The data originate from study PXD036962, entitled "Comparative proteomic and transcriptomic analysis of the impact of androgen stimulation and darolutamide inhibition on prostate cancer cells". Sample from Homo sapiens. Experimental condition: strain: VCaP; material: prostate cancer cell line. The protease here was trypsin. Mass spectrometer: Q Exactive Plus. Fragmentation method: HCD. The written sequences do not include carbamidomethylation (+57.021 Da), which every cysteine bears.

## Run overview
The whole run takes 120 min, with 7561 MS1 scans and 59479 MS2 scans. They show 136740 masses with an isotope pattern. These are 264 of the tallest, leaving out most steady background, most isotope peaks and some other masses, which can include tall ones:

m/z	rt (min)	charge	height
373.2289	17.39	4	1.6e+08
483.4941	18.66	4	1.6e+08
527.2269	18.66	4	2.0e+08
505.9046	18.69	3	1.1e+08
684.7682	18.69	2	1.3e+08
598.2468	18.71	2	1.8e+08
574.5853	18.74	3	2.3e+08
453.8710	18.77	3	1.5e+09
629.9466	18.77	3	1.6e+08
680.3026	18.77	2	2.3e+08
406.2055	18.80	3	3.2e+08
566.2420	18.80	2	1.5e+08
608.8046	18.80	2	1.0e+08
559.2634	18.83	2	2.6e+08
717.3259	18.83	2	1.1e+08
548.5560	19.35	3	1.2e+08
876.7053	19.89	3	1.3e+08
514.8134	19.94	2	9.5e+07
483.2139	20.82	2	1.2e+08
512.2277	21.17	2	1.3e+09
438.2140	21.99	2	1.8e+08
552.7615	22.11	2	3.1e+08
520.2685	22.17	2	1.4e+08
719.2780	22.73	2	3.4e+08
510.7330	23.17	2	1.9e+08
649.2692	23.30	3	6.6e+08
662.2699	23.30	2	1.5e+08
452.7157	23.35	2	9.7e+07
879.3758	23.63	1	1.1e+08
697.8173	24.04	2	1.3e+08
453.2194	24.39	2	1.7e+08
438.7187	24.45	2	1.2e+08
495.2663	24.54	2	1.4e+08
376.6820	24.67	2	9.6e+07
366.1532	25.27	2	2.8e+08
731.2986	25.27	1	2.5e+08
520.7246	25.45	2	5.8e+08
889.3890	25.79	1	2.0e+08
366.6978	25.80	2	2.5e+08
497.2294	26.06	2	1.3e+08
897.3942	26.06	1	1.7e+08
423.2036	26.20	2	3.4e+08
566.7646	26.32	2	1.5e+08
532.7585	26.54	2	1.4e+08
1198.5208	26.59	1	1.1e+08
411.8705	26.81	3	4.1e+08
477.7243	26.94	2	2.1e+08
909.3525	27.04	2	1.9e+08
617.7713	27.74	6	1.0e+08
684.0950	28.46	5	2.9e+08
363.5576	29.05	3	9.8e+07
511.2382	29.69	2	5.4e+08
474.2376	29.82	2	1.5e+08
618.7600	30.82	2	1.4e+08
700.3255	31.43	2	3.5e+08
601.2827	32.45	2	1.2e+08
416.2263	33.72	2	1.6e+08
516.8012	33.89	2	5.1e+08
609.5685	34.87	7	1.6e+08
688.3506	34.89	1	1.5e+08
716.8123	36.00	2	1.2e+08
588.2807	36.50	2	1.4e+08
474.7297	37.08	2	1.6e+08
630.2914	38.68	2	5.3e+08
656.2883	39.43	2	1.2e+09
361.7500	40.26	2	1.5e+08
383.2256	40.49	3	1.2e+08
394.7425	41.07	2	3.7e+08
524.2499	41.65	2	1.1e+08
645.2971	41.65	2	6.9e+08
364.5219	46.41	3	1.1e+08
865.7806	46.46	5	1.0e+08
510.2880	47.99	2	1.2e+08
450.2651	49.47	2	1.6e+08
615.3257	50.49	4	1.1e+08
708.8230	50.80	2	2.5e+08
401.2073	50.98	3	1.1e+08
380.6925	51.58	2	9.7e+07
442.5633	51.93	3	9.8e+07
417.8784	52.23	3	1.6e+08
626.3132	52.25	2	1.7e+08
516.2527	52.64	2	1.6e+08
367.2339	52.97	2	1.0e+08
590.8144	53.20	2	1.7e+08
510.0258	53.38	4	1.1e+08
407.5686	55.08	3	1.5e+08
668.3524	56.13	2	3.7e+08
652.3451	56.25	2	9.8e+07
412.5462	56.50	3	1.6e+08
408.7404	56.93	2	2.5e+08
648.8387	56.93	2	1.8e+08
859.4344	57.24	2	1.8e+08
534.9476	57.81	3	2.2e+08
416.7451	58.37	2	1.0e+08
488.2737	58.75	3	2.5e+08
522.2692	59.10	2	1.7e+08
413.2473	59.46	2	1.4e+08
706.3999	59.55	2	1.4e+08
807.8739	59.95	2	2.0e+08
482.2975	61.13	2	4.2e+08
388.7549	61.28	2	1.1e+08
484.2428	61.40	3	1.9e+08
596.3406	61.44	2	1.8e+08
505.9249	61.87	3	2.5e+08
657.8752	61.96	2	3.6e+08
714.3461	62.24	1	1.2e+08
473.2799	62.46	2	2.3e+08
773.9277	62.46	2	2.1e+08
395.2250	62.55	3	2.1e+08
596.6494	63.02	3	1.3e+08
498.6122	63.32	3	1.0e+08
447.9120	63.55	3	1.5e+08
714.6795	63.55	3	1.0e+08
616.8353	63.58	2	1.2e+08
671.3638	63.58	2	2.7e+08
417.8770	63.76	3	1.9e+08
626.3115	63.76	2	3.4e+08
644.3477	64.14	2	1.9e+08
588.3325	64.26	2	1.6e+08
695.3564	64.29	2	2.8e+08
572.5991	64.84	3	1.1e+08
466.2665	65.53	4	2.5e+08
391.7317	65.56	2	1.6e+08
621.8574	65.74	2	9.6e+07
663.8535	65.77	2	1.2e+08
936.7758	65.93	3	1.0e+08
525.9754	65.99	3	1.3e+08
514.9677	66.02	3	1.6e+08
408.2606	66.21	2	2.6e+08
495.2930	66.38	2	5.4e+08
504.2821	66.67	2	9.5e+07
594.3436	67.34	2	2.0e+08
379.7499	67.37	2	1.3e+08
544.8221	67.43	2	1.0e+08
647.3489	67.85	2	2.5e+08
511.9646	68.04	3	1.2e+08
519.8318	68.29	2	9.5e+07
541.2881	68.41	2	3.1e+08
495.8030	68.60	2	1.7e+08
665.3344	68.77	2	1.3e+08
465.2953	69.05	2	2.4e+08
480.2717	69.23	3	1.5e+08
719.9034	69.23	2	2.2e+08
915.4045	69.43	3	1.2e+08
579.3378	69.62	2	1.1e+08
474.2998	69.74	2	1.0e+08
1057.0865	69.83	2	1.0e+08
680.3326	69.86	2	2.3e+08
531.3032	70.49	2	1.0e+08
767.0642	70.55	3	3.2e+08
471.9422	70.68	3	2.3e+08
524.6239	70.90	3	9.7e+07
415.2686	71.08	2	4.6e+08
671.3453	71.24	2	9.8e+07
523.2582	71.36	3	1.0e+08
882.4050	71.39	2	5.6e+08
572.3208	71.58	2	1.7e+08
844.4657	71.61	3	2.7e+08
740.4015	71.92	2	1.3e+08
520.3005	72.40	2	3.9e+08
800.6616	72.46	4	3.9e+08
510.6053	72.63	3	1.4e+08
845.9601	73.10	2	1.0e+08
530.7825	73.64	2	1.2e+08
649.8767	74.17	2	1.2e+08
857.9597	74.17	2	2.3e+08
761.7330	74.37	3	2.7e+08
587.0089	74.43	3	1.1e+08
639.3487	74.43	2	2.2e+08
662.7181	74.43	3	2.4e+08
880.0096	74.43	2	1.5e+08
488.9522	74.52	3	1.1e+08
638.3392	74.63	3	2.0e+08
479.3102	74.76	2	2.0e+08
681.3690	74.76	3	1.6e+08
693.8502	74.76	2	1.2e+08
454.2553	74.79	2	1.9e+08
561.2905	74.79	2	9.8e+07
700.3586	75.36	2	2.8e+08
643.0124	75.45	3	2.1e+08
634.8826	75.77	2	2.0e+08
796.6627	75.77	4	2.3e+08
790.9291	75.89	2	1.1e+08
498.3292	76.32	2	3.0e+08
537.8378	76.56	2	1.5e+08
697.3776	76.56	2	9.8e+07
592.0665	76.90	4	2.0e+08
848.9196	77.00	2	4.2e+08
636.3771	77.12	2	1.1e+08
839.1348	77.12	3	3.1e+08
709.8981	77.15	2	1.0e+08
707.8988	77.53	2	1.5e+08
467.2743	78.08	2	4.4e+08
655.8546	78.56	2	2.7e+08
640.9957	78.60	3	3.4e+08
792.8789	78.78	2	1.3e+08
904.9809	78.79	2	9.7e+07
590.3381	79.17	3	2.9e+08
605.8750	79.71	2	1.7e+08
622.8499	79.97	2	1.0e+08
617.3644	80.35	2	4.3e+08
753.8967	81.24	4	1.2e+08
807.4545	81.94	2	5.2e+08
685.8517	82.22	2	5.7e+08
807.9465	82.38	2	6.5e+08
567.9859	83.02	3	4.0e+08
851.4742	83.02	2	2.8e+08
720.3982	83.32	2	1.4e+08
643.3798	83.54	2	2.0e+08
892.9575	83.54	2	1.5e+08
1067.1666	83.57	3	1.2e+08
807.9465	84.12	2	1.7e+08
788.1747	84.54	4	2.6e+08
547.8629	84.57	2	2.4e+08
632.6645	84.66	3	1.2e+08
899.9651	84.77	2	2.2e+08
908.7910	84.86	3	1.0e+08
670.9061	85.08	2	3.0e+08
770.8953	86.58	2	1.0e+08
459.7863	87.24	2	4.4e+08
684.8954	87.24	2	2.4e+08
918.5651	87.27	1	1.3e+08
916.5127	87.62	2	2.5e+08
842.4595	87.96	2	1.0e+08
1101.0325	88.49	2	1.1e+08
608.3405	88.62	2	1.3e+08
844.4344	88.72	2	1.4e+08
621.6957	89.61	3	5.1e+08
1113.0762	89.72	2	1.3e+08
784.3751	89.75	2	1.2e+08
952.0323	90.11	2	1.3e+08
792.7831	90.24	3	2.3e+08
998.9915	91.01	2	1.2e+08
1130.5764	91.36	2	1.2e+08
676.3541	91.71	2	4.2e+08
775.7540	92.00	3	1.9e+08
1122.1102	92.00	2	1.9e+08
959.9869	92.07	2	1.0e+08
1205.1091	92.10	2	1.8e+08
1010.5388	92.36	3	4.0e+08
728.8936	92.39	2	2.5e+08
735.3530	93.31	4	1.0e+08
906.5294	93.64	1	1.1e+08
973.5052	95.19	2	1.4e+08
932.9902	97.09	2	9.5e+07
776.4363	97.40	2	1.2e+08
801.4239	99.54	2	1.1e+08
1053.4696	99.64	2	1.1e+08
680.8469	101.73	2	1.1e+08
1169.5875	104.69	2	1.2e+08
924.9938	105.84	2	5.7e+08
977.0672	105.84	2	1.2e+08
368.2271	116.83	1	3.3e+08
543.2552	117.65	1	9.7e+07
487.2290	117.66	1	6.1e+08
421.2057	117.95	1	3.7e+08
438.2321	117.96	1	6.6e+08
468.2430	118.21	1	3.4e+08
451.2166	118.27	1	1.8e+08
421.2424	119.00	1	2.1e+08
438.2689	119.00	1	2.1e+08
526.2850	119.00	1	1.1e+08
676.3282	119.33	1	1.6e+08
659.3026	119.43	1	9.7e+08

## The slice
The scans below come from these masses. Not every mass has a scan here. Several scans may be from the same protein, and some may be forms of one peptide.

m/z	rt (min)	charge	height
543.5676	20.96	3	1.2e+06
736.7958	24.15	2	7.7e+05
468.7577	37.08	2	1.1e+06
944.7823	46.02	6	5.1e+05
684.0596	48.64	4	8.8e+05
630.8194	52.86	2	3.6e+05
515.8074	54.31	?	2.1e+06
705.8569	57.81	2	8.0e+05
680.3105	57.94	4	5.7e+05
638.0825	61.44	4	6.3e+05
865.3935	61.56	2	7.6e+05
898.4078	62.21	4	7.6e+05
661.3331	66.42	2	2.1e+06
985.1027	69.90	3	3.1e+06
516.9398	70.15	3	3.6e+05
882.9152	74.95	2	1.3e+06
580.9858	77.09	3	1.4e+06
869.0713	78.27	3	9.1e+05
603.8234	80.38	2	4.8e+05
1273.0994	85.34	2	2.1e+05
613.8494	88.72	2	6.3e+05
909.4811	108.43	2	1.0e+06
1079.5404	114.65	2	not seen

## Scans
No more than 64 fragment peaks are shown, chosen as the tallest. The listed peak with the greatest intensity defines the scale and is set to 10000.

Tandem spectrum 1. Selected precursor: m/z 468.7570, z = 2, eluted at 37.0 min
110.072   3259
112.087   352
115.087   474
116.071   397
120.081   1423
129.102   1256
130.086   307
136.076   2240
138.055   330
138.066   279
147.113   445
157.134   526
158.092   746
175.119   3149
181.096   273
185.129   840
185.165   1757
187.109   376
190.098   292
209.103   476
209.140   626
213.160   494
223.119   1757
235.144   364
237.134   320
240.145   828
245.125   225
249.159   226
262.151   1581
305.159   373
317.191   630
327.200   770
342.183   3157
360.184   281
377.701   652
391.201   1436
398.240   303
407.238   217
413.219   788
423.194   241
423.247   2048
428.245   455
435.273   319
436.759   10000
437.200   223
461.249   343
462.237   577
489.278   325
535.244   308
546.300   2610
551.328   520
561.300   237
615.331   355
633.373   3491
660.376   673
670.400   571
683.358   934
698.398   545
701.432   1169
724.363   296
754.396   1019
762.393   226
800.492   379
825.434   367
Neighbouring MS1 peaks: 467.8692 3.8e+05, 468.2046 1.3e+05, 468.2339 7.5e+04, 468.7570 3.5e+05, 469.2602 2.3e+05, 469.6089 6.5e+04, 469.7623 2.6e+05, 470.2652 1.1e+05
Interpreted peaks: 436.759 = precursor-CH4SO++ | 633.373 = y5 | 175.119 = y1 | 120.081 = imm. F | 240.145 = b2-CH4SO | 158.092 = y1-NH3 | 317.191 = y5++ | 698.398 = b6-CH4SO | 551.328 = b5-CH4SO | 305.159 = y2-NH3 | 615.331 = b5 | 112.087 = imm. R-NH3 | 435.273 = y3 | 762.393 = b6
Call: M[Oxidation]RPTLFR (confidence 0.95)

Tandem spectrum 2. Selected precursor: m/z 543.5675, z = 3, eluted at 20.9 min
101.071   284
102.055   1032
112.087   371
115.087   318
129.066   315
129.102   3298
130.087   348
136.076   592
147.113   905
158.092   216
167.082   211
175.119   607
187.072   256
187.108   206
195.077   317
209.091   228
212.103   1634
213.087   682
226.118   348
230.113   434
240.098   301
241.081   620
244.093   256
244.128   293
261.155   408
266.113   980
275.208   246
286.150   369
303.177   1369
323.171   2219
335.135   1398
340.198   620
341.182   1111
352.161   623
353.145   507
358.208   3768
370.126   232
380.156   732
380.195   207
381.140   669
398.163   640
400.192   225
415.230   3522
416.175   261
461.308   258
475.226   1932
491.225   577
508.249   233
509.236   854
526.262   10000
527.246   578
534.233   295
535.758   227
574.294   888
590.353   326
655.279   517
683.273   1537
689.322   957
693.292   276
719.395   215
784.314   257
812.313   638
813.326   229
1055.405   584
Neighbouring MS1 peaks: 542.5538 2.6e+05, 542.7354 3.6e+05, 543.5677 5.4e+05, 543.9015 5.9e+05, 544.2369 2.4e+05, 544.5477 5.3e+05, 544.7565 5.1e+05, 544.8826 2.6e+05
Interpreted peaks: 475.226 = y5 | 683.273 = b7 | 303.177 = y3 | 102.055 = imm. E | 689.322 = y7 | 574.294 = y6 | 812.313 = b8 | 175.119 = y1 | 1055.405 = b10 | 655.279 = a7 | 112.087 = imm. R-NH3 | 286.150 = b2 | 101.071 = imm. Q | 400.192 = b4 | 158.092 = y1-NH3
Call: REGGD[Dehydrated]GEEQDVGDAGR (confidence 0.70); alternatively REGGDGE[Dehydrated]EQDVGDAGR (confidence 0.15)
Same sequence; the site is what is uncertain.

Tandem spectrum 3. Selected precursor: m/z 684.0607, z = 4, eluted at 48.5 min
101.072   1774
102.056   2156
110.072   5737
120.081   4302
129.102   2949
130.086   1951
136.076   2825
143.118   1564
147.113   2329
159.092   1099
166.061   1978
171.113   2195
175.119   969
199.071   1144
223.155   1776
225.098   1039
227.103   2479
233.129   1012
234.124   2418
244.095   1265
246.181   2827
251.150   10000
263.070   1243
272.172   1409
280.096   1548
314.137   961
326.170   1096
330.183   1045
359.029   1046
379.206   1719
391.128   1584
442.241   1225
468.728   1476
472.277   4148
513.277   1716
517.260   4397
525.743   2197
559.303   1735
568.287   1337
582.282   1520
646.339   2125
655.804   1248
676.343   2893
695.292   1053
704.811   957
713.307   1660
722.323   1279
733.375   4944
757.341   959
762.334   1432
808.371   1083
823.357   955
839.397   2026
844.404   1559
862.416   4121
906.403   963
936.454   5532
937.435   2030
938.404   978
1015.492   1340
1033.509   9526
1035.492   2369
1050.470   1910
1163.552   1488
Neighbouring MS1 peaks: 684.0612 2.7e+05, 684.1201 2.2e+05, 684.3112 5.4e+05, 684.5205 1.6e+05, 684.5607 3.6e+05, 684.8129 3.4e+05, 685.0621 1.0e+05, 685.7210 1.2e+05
Interpreted peaks: 1033.509 = y9 | 110.072 = imm. H | 936.454 = y8 | 517.260 = y9++ | 129.102 = y1-H2O | 676.343 = y6 | 136.076 = imm. Y | 147.113 = y1 | 525.743 = b9++ | 171.113 = b2 | 839.397 = y7 | 130.086 = y1-NH3 | 1050.470 = b9 | 101.072 = imm. Q | 513.277 = y5 | 713.307 = b12++ | 391.128 = M[Oxidation]DQ internal | 143.118 = a2 | 582.282 = b10++ | 1163.552 = b10 | 468.728 = b8++ | 1015.492 = y9-H2O | 244.095 = DQ internal | 655.804 = b11++ | 263.070 = M[Oxidation]D internal | 442.241 = y4 | 159.092 = imm. W | 808.371 = b7 | 225.098 = SH internal | 704.811 = b12-NH3++
Call: IGDWQHAQNIM[Oxidation]DQM[Oxidation]PPYYAASHK (confidence 0.99)

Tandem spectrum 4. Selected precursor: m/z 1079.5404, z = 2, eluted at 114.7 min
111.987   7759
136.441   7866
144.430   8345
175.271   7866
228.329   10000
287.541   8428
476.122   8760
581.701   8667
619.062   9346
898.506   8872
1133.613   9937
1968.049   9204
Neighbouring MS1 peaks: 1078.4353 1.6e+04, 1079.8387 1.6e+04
Interpreted peaks: none made
Call: no reliable match

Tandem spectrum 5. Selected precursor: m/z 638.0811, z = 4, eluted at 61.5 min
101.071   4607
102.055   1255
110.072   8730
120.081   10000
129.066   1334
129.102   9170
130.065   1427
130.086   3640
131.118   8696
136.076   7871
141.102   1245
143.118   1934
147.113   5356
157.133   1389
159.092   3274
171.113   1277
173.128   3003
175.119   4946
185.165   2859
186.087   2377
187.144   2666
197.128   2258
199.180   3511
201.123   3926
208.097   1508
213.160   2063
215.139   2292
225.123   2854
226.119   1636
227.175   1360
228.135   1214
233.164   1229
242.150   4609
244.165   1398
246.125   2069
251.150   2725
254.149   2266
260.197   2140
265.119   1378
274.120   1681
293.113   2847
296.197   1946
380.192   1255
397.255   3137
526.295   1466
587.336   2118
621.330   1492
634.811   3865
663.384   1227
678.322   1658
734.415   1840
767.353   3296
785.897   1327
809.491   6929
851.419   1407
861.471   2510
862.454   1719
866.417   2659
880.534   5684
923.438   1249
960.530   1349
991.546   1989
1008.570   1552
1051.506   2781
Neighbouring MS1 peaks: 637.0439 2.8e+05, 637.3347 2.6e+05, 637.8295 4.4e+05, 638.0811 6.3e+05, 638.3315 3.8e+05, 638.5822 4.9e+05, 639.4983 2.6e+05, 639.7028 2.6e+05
Interpreted peaks: 129.102 = y1-H2O | 110.072 = imm. H | 809.491 = y7 | 880.534 = y8 | 147.113 = y1 | 242.150 = b2 | 101.071 = imm. Q | 130.086 = y1-NH3 | 767.353 = b7 | 397.255 = y3 | 225.123 = b2-NH3 | 260.197 = y2 | 991.546 = y9-NH3 | 1008.570 = y9 | 526.295 = y4 | 102.055 = imm. E | 380.192 = LEH internal
Call: LQGEMAHIQVGQM[Oxidation]TQAGLLEHLK via the M+1 peak (confidence 0.75); alternatively LQGEM[Oxidation]AHIQVGQMTQAGLLEHLK via the M+1 peak (confidence 0.10)
Same sequence; the site is what is uncertain.

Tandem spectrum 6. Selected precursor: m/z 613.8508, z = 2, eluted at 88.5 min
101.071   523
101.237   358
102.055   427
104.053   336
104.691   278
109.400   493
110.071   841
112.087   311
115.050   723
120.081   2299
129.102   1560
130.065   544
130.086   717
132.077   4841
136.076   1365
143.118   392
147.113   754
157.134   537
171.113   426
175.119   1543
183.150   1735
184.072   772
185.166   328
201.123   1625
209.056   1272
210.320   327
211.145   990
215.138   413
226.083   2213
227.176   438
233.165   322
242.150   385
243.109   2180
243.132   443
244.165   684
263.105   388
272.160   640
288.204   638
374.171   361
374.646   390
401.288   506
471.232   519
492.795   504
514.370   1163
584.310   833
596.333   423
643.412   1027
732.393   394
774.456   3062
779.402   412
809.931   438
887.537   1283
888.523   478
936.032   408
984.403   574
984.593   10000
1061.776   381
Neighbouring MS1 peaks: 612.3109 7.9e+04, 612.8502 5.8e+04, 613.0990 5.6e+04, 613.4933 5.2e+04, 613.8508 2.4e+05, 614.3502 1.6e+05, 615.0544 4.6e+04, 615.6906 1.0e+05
Interpreted peaks: 984.593 = y8 | 774.456 = y6 | 226.083 = b2-NH3 | 243.109 = b2 | 183.150 = PL-CO internal | 175.119 = y1 | 887.537 = y7 | 514.370 = y4 | 643.412 = y5 | 211.145 = PL internal | 584.310 = PLMEL internal | 288.204 = y2 | 101.071 = imm. Q | 401.288 = y3 | 492.795 = y8++ | 243.132 = EL internal | 227.176 = LL internal | 102.055 = imm. E | 215.138 = EL-CO internal | 104.053 = imm. M | 112.087 = imm. R-NH3
Call: NQPLMELLLR (confidence 0.99)

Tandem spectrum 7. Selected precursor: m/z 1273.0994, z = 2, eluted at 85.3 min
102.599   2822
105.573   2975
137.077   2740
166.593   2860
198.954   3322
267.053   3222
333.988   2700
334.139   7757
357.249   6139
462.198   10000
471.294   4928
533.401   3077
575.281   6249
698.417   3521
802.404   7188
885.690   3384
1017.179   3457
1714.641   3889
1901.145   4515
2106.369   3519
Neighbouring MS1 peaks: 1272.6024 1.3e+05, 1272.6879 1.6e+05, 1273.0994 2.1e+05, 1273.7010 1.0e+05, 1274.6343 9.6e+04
Interpreted peaks: 462.198 = b4 | 575.281 = b5 | 357.249 = y3
Call: SKMDIPN[Deamidated]TFQIDVM[Oxidation]YEEEPLK via the M+1 peak (confidence 0.45); alternatively SKMDIPNTFQ[Deamidated]IDVM[Oxidation]YEEEPLK via the M+1 peak (confidence 0.10)

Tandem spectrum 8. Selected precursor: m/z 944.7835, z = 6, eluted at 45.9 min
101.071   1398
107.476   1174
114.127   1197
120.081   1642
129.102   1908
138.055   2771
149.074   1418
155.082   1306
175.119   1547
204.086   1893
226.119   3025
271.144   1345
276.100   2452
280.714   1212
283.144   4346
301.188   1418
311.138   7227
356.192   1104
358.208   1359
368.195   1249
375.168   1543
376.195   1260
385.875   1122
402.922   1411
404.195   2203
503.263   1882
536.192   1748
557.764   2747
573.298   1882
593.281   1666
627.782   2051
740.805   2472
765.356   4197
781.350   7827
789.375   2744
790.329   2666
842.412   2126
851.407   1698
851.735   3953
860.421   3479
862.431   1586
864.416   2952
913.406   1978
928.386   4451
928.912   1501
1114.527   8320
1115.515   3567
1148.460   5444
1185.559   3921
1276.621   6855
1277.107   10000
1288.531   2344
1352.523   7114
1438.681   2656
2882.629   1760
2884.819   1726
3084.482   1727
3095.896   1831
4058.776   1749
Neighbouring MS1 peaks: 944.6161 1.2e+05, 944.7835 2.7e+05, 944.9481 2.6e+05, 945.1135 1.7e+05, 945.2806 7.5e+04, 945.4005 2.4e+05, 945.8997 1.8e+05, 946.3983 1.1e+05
Interpreted peaks: none made
Call: unidentified

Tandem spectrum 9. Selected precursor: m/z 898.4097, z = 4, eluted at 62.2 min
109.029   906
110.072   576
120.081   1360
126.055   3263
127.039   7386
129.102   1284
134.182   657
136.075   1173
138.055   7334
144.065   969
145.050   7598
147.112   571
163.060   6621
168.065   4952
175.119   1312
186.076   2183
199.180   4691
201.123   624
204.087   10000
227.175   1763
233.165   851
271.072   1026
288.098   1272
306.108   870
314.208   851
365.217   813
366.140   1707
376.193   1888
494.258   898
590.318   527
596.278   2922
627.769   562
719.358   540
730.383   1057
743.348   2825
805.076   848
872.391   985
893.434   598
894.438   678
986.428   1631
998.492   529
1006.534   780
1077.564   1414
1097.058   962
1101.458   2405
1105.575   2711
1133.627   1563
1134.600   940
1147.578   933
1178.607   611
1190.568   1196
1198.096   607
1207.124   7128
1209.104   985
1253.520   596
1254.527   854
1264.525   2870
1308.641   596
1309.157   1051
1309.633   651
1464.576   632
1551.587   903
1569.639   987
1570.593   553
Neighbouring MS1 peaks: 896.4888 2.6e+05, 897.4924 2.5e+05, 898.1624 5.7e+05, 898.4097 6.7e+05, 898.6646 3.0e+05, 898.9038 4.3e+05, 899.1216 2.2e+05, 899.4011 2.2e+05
Interpreted peaks: 204.087 = HexNAc oxonium | 138.055 = HexNAc fragment oxonium | 1207.124 = Y1++ | 168.065 = HexNAc-2H2O oxonium | 1105.575 = Y0++ | 186.076 = HexNAc-H2O oxonium | 366.140 = HexHexNAc oxonium | 1077.564 = y9 | 120.081 = imm. F | 129.102 = y1-H2O | 136.075 = imm. Y | 730.383 = y6 | 144.065 = HexNAc fragment oxonium | 494.258 = y4 | 233.165 = a2 | 805.076 = Y1+++ | 365.217 = y3 | 1006.534 = y8 | 894.438 = y7 iso1 | 1178.607 = y10 | 893.434 = y7 | 1308.641 = Y2++ | 110.072 = imm. H | 147.112 = y1 | 719.358 = b6 | 590.318 = b5
Call: FLTEVEKN[Glycan:HexNAc2Hex6]ATALYHVEAFK via the M+2 peak (confidence 0.90)

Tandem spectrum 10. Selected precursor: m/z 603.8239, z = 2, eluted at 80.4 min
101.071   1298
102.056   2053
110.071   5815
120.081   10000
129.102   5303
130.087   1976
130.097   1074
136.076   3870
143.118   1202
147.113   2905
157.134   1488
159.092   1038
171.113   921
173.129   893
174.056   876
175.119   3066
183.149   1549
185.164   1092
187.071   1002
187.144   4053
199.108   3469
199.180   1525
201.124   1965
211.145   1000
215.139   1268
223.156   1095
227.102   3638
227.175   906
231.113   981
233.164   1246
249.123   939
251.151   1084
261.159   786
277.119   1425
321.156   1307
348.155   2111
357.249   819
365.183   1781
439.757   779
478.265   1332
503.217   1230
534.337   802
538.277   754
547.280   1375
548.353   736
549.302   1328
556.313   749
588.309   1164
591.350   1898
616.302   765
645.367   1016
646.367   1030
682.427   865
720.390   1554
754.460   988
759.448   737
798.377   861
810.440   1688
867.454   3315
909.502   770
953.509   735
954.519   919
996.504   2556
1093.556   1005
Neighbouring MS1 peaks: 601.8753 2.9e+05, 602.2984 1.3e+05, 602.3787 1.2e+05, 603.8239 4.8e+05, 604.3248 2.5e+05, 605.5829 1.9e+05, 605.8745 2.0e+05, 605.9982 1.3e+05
Interpreted peaks: 120.081 = imm. F | 129.102 = y1-H2O | 867.454 = y6 | 147.113 = y1 | 996.504 = y7 | 348.155 = y2-NH3 | 102.056 = imm. E | 130.087 = y1-NH3 | 591.350 = y4 | 365.183 = y2 | 720.390 = y5 | 183.149 = a2 | 547.280 = y8++ | 478.265 = y3 | 503.217 = PEFE internal | 159.092 = imm. W | 1093.556 = y8 | 211.145 = b2 | 616.302 = b5 | 538.277 = y8-H2O++
Call: IPEFELLW[Dioxidation]K (confidence 0.90)

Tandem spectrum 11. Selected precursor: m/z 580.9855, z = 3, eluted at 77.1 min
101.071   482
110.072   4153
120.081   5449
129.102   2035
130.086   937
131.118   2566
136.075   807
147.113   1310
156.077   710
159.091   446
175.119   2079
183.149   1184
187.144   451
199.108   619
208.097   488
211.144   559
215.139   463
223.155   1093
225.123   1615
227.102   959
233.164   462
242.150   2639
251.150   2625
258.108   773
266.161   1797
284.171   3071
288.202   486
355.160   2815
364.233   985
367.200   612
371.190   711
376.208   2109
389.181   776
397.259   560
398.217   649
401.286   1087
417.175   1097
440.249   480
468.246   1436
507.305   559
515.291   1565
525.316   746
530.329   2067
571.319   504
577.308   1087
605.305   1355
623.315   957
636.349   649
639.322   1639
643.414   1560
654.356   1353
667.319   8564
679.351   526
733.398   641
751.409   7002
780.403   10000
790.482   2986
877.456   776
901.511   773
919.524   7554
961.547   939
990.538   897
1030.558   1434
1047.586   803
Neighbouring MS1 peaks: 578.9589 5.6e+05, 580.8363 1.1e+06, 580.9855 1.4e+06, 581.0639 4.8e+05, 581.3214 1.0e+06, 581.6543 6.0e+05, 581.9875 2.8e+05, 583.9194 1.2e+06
Interpreted peaks: 780.403 = b7 | 667.319 = b6 | 751.409 = y6 | 120.081 = imm. F | 110.072 = imm. H | 284.171 = y2 | 355.160 = PEQ internal | 242.150 = QI internal | 251.150 = LH internal | 376.208 = y6++ | 129.102 = y1-H2O | 266.161 = y2-H2O | 639.322 = a6 | 468.246 = LPEQ internal | 605.305 = PEQIH internal | 654.356 = y5 | 147.113 = y1 | 183.149 = LP-CO internal | 417.175 = b4 | 223.155 = LH-CO internal | 364.233 = LHL internal | 227.102 = PE internal | 961.547 = y8 | 130.086 = y1-NH3 | 990.538 = b9 | 877.456 = b8 | 389.181 = a4 | 258.108 = EQ internal | 525.316 = y4 | 371.190 = EQI internal | 398.217 = FLH internal | 636.349 = y5-H2O | 733.398 = y6-H2O | 199.108 = PE-CO internal | 367.200 = y6-H2O++ | 397.259 = y3 | 507.305 = y4-H2O | 211.144 = LP internal | 101.071 = imm. Q
Call: [Gln->pyro-Glu]-QSAFLHLPLPEQIHK (confidence 0.99)

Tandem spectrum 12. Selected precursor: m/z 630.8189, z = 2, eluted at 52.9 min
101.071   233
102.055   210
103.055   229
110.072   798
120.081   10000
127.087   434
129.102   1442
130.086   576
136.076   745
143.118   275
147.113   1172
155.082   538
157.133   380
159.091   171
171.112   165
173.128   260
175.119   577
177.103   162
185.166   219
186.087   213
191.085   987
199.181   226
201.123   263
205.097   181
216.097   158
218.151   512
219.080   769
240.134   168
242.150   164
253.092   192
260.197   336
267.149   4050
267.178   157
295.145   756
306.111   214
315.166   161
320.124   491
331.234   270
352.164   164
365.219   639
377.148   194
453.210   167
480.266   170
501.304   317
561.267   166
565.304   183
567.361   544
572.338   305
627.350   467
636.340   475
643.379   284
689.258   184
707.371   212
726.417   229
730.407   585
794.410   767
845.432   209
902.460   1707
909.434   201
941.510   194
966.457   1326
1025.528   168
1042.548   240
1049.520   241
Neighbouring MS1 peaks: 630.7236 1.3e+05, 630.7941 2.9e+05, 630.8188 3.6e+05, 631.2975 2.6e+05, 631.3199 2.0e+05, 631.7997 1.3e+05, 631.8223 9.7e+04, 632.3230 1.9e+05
Interpreted peaks: 120.081 = imm. F | 129.102 = y1-H2O | 147.113 = y1 | 191.085 = a2 | 219.080 = b2 | 136.076 = imm. Y | 365.219 = y3 | 130.086 = y1-NH3 | 155.082 = b2-CH4SO | 218.151 = y2 | 320.124 = b3 | 627.350 = y5 | 201.123 = y2-NH3 | 1042.548 = y9 | 726.417 = y6 | 941.510 = y8 | 1025.528 = y9-NH3 | 315.166 = NTV internal | 216.097 = TN internal
Call: M[Oxidation]ATNTVYVFAK (confidence 0.99)
Looks chimeric with: FFGDSAASM[Oxidation]AIK (2+), giving 260.197 = y2 | 295.145 = b2 | 331.234 = y3 | 352.164 = b3 | 565.304 = y5 | 636.340 = y6 | 707.371 = y7 | 794.410 = y8 | 909.434 = y9 | 966.457 = y10

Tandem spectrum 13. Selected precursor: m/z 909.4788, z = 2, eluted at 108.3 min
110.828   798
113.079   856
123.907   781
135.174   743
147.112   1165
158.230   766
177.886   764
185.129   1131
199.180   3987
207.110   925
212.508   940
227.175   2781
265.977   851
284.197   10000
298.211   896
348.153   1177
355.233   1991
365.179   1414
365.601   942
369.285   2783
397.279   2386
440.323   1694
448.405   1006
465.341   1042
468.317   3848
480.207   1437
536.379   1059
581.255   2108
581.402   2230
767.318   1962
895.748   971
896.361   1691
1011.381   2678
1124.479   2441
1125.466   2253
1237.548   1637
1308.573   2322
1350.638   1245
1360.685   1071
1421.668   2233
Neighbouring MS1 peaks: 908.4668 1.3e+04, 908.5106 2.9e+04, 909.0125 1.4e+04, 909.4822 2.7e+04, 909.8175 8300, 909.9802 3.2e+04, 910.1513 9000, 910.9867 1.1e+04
Interpreted peaks: 284.197 = b3 | 199.180 = a2 | 369.285 = a4 | 227.175 = b2 | 1011.381 = y8 | 1124.479 = y9 | 397.279 = b4 | 1308.573 = y11 | 1421.668 = y12 | 581.402 = b6 | 581.255 = y4 | 355.233 = GILA internal | 767.318 = y6 | 896.361 = y7 | 1237.548 = y10 | 480.207 = y3 | 365.179 = y2 | 348.153 = y2-NH3 | 147.112 = y1 | 185.129 = LA internal | 298.211 = ILA internal
Call: ILGILALIDEGETDW[Dioxidation]K (confidence 0.90)

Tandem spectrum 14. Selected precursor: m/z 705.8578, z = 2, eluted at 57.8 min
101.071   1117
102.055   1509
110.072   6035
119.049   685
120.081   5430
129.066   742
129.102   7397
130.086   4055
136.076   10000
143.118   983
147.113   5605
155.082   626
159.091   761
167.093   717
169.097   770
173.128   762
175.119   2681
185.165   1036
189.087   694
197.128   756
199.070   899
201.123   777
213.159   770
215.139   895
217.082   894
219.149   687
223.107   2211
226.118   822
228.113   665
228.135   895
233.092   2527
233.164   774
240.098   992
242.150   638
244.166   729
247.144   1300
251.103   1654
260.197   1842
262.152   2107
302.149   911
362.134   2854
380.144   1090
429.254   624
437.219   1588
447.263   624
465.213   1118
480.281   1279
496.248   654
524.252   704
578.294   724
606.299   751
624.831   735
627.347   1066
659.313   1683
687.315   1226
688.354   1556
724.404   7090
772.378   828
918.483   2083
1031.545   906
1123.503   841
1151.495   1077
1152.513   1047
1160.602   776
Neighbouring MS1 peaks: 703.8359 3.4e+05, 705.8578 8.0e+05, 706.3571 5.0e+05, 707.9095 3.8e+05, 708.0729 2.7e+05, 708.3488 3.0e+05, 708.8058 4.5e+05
Interpreted peaks: 136.076 = imm. Y | 129.102 = y1-H2O | 724.404 = y6 | 110.072 = imm. H | 147.113 = y1 | 120.081 = imm. F | 130.086 = y1-NH3 | 362.134 = b3-H2O | 233.092 = b2-H2O | 223.107 = a2 | 918.483 = y8 | 260.197 = y2 | 659.313 = a6 | 251.103 = b2 | 102.055 = imm. E | 480.281 = y4 | 687.315 = b6 | 465.213 = PFGY internal | 380.144 = b3 | 627.347 = y5 | 302.149 = PFG internal | 199.070 = SE-H2O internal | 217.082 = SE internal | 1160.602 = y10 | 578.294 = PFGYL internal | 189.087 = SE-CO internal
Call: YSELGHPFGYLK (confidence 0.99)

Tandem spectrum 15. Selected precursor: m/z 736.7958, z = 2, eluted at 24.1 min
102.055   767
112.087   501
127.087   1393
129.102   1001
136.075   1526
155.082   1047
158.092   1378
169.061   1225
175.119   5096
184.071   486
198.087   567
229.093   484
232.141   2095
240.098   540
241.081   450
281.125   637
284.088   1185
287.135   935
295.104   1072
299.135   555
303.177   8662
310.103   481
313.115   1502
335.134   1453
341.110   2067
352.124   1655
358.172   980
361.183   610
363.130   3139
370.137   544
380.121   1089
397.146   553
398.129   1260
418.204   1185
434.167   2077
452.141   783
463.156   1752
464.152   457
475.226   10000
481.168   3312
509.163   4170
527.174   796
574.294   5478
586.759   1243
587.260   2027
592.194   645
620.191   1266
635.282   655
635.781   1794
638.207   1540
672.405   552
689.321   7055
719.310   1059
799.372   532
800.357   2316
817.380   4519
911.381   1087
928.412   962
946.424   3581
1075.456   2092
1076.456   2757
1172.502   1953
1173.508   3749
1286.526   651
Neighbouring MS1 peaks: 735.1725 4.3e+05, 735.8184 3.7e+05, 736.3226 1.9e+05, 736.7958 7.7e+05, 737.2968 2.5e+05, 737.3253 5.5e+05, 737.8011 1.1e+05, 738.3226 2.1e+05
Interpreted peaks: 475.226 = y5 | 303.177 = y3 | 689.321 = y7 | 574.294 = y6 | 175.119 = y1 | 817.380 = y8 | 509.163 = b6-H2O | 946.424 = y9 | 1076.456 = y10 iso1 | 800.357 = y8-NH3 | 232.141 = y2 | 1075.456 = y10 | 341.110 = b4 | 638.207 = b7-H2O | 313.115 = a4 | 158.092 = y1-NH3 | 398.129 = b5 | 169.061 = b2-H2O | 284.088 = D[Dehydrated]GE internal | 418.204 = y4 | 380.121 = b5-H2O | 928.412 = y9-H2O | 527.174 = b6 | 102.055 = a1 | 1286.526 = y13 | 370.137 = a5 | 799.372 = y8-H2O | 112.087 = imm. R-NH3
Call: EGGD[Dehydrated]GEEQDVGDAGR (confidence 0.80)

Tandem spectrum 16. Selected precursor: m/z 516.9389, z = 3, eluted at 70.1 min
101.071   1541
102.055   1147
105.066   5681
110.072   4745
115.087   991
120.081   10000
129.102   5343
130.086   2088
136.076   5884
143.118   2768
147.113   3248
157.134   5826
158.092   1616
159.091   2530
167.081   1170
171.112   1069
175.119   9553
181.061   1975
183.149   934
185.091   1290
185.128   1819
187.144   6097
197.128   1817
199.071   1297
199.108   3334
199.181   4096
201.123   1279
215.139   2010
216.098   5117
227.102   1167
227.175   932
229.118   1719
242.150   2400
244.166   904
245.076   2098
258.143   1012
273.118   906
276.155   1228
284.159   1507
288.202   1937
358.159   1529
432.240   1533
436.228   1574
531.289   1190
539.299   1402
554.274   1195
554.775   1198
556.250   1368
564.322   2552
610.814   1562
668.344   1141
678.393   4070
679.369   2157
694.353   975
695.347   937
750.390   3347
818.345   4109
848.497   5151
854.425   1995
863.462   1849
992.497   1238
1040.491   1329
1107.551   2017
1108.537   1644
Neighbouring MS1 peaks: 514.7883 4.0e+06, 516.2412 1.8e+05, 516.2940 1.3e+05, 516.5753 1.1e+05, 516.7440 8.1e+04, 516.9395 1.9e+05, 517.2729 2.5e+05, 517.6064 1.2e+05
Interpreted peaks: 120.081 = imm. F | 175.119 = y1 | 216.098 = b2 | 750.390 = y6 | 564.322 = y4 | 1107.551 = y9 | 863.462 = y7 | 158.092 = y1-NH3 | 436.228 = y3 | 610.814 = y10++ | 101.071 = imm. Q | 432.240 = y7++ | 358.159 = IDE internal | 199.071 = b2-NH3 | 554.775 = y9++ iso1 | 554.274 = y9++ | 102.055 = imm. E
Call: SQLIDELADKFNR (confidence 0.99)

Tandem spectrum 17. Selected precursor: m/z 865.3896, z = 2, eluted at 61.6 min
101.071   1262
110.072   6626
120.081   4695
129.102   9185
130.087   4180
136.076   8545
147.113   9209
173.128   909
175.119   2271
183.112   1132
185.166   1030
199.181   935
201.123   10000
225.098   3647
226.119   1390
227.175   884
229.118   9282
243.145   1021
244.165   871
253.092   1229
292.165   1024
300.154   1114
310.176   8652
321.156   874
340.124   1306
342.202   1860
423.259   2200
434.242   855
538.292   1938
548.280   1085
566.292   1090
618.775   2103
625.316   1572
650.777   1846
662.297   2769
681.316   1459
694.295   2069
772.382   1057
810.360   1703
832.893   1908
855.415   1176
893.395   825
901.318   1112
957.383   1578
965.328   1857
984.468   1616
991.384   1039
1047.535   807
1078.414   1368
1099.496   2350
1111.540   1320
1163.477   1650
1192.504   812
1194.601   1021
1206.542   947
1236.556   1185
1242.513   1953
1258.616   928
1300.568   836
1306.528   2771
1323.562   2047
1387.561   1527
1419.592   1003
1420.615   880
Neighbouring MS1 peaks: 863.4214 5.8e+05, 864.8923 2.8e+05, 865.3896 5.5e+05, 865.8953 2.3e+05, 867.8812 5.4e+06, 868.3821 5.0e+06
Interpreted peaks: none made
Call: no peptide assigned

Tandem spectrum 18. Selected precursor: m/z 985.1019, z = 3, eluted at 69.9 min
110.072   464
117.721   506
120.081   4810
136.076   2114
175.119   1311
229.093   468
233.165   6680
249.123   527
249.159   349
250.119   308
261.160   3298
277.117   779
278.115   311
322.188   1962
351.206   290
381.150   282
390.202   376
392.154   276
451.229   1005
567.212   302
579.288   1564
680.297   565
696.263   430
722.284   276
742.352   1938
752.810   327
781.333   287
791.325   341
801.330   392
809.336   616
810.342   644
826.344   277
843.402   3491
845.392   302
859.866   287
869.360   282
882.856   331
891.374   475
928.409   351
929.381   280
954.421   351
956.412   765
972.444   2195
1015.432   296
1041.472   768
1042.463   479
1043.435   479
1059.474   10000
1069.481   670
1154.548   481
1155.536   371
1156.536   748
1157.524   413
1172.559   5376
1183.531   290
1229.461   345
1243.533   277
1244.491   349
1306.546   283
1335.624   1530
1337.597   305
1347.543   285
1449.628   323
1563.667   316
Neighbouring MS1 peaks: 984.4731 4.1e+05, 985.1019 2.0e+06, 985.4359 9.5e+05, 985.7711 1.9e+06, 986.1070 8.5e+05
Interpreted peaks: 1059.474 = y8 | 233.165 = a2 | 1172.559 = y9 | 120.081 = imm. F | 843.402 = y6 | 261.160 = b2 | 972.444 = y7 | 136.076 = imm. Y | 322.188 = y2 | 742.352 = y5 | 579.288 = y4 | 1335.624 = y10 | 175.119 = y1 | 451.229 = y3 | 277.117 = FE internal | 1041.472 = y8-H2O | 956.412 = b8 | 1156.536 = b10 | 249.123 = FE-CO internal | 1154.548 = y9-H2O | 891.374 = b15++ | 229.093 = NN internal | 110.072 = imm. H | 390.202 = b3 | 1155.536 = y9-NH3 | 882.856 = b15-NH3++ | 278.115 = NY internal | 250.119 = NY-CO internal | 381.150 = NEH internal | 1243.533 = b21-NH3++ | 392.154 = NNY internal
Call: LFEGENEHLSSM[Oxidation]NNYLSETYQEFR (confidence 0.99)

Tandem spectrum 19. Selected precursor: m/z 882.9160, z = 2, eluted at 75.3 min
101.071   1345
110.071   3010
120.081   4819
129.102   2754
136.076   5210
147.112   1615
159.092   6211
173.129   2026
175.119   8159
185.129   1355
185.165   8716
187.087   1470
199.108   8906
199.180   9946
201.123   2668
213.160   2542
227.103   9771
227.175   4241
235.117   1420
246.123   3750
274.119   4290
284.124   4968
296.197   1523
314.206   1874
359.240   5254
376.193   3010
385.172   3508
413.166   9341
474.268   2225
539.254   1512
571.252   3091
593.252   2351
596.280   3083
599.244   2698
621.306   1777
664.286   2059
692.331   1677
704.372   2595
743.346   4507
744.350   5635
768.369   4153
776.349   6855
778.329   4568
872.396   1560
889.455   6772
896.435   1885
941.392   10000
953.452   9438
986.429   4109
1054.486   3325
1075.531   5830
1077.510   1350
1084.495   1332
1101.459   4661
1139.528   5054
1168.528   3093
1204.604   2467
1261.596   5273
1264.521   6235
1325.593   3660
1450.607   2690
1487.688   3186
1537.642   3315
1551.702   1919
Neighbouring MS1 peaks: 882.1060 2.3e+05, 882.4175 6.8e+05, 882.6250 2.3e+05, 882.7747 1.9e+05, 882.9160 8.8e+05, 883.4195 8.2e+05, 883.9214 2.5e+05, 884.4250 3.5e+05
Interpreted peaks: 953.452 = y8 | 413.166 = PEGE internal | 185.165 = a2 | 175.119 = y1 | 776.349 = y13++ | 889.455 = y8-CH4SO | 159.092 = imm. W | 1075.531 = y9-CH4SO | 744.350 = y13-CH4SO++ | 1261.596 = y11-CH4SO | 359.240 = y3 | 1139.528 = y9 | 284.124 = PEG internal | 120.081 = imm. F | 768.369 = y6 | 1325.593 = y11 | 1487.688 = y13-CH4SO | 599.244 = PEGEW internal | 704.372 = y6-CH4SO | 213.160 = b2 | 474.268 = y4 | 1551.702 = y13 | 896.435 = y7 | 621.306 = y5 | 101.071 = imm. Q
Call: IVPEGEWGQFM[Oxidation]DALR via the M+1 peak (confidence 0.80)

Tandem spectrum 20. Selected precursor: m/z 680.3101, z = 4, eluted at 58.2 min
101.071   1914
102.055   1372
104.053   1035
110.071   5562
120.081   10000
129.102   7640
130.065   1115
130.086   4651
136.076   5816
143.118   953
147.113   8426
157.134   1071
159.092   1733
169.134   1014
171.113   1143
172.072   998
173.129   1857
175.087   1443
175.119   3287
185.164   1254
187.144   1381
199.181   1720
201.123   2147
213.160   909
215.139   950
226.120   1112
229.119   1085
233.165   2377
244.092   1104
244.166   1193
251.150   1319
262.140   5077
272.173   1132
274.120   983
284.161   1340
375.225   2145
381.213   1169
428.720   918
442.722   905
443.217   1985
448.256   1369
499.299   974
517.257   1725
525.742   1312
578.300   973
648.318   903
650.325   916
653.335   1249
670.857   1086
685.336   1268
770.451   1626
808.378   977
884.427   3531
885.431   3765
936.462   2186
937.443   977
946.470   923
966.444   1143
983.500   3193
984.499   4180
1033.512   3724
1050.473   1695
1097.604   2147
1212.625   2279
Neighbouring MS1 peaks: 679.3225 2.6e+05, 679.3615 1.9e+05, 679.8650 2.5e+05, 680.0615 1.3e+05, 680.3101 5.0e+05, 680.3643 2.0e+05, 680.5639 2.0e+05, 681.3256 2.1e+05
Interpreted peaks: 147.113 = y1 | 129.102 = y1-H2O | 136.076 = imm. Y | 110.071 = imm. H | 130.086 = y1-NH3 | 1033.512 = y9 | 936.462 = y8 | 101.071 = imm. Q | 159.092 = imm. W | 517.257 = y9++ | 1050.473 = b9 | 525.742 = b9++ | 171.113 = b2 | 226.120 = y6+++ | 104.053 = imm. M | 808.378 = b7 | 143.118 = a2
Call: IGDWQHAQNIM[Oxidation]DQMPPYYAASHK via the M+1 peak (confidence 0.50); alternatively IGDWQHAQNIMDQM[Oxidation]PPYYAASHK via the M+1 peak (confidence 0.40)
Same sequence; the site is what is uncertain.

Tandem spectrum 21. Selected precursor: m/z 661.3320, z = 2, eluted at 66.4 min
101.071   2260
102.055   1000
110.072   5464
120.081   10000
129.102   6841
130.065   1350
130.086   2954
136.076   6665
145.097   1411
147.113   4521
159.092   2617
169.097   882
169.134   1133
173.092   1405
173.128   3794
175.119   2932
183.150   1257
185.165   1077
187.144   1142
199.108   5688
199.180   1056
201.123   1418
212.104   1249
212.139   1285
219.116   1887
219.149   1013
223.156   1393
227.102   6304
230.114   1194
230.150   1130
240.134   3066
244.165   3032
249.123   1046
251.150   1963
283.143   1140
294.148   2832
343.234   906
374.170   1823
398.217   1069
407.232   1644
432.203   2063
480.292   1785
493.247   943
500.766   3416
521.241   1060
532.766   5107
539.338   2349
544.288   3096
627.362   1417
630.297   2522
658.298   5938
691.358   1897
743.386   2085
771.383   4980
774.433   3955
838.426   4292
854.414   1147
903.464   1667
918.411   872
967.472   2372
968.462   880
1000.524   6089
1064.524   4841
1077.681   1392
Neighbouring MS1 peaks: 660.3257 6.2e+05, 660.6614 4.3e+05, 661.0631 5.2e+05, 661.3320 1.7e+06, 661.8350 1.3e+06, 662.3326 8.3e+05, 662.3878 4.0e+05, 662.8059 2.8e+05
Interpreted peaks: 120.081 = imm. F | 129.102 = y1-H2O | 1000.524 = y8-CH4SO | 658.298 = PEFFH internal | 110.072 = imm. H | 532.766 = y8++ | 771.383 = PEFFHI internal | 1064.524 = y8 | 147.113 = y1 | 838.426 = y6 | 774.433 = y6-CH4SO | 500.766 = y8-CH4SO++ | 544.288 = y4 | 240.134 = b3-H2O | 130.086 = y1-NH3 | 294.148 = y2 | 967.472 = y7 | 432.203 = FFH internal | 691.358 = y5 | 374.170 = PEF internal | 480.292 = y4-CH4SO | 407.232 = y3 | 627.362 = y5-CH4SO | 230.150 = a3 | 398.217 = FHI internal | 521.241 = PEFF internal | 102.055 = imm. E | 343.234 = y3-CH4SO
Call: GSIPEFFHIM[Oxidation]K (confidence 0.99)

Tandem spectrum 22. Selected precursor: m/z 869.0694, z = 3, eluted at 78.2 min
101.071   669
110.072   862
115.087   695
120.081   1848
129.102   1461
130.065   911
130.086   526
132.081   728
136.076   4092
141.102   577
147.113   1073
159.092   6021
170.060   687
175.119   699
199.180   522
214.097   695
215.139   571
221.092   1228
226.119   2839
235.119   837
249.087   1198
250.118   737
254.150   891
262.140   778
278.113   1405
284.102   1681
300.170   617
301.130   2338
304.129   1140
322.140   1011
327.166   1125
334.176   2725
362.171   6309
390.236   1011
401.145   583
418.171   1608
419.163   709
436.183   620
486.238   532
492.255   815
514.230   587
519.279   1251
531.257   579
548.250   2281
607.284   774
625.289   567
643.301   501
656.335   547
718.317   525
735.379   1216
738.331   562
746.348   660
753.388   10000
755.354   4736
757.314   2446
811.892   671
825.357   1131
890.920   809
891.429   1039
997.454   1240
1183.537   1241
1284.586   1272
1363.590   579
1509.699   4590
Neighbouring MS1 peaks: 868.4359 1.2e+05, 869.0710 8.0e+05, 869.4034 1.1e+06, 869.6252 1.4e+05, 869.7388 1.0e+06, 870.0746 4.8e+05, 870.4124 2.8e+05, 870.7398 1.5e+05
Interpreted peaks: 753.388 = y6 | 362.171 = b3 | 159.092 = imm. W | 755.354 = y12++ | 1509.699 = y12 | 136.076 = imm. Y | 226.119 = PQ internal | 334.176 = a3 | 757.314 = PQTWED internal | 301.130 = WN internal | 548.250 = b4 | 129.102 = y1-H2O | 278.113 = NY internal | 1284.586 = y10 | 519.279 = y4 | 1183.537 = y9 | 997.454 = y8 | 221.092 = a2 | 735.379 = y6-H2O | 249.087 = b2 | 304.129 = YGT-H2O internal | 825.357 = b6 | 327.166 = PQT internal | 147.113 = y1 | 390.236 = y3 | 322.140 = YGT internal | 110.072 = imm. H | 235.119 = PH internal | 492.255 = PHEK internal | 262.140 = y2 | 607.284 = PHEKD internal | 250.118 = NY-CO internal | 811.892 = y13++ | 101.071 = imm. Q | 746.348 = y12-H2O++ | 436.183 = NYGT internal | 300.170 = IW internal | 215.139 = TL internal | 656.335 = y5 | 130.086 = y1-NH3
Call: [Formyl]-GYIWNYGTLPQTWEDPHEKDK (confidence 0.85)

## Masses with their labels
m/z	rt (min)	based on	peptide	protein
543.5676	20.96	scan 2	REGGD[Dehydrated]GEEQDVGDAGR (site uncertain)	LRRC47
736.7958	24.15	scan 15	EGGD[Dehydrated]GEEQDVGDAGR (uncertain)	LRRC47, if the peptide is right
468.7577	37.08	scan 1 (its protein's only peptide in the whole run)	M[Oxidation]RPTLFR	GGA1 (rests on one peptide)
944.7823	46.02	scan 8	not assigned	-
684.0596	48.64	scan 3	IGDWQHAQNIM[Oxidation]DQM[Oxidation]PPYYAASHK	THOC2
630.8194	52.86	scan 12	M[Oxidation]ATNTVYVFAK	POLR2B
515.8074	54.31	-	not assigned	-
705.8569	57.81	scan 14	YSELGHPFGYLK	INTS6
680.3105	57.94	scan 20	IGDWQHAQNIM[Oxidation]DQMPPYYAASHK via the M+1 peak (site uncertain)	THOC2
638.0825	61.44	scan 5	LQGEMAHIQVGQM[Oxidation]TQAGLLEHLK via the M+1 peak (site uncertain)	GOLGA3
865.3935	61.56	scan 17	not assigned	-
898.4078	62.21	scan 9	FLTEVEKN[Glycan:HexNAc2Hex6]ATALYHVEAFK via the M+2 peak	MINPP1
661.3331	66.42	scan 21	GSIPEFFHIM[Oxidation]K	AASDHPPT
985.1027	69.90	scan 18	LFEGENEHLSSM[Oxidation]NNYLSETYQEFR	IQGAP2
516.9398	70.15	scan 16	SQLIDELADKFNR	STAG2
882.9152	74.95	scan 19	IVPEGEWGQFM[Oxidation]DALR via the M+1 peak (uncertain)	NSUN2, if the peptide is right
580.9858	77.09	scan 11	[Gln->pyro-Glu]-QSAFLHLPLPEQIHK	INTS4
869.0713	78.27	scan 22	[Formyl]-GYIWNYGTLPQTWEDPHEKDK	PPA2
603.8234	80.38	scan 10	IPEFELLW[Dioxidation]K	INTS3
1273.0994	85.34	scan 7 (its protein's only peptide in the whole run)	SKMDIPN[Deamidated]TFQIDVM[Oxidation]YEEEPLK via the M+1 peak (only a guess)	BMI1, if the peptide is right (rests on one peptide)
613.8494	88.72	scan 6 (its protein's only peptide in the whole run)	NQPLMELLLR	NFKBIE (rests on one peptide)
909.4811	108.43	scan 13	ILGILALIDEGETDW[Dioxidation]K	PPA2
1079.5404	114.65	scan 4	not assigned	-

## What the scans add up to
- Scans 13 and 22: 2 peptides of Inorganic pyrophosphatase 2, mitochondrial (PPA2, Q9H2U2). These scans cover residues 137-157 and 188-203 of its 334 residues.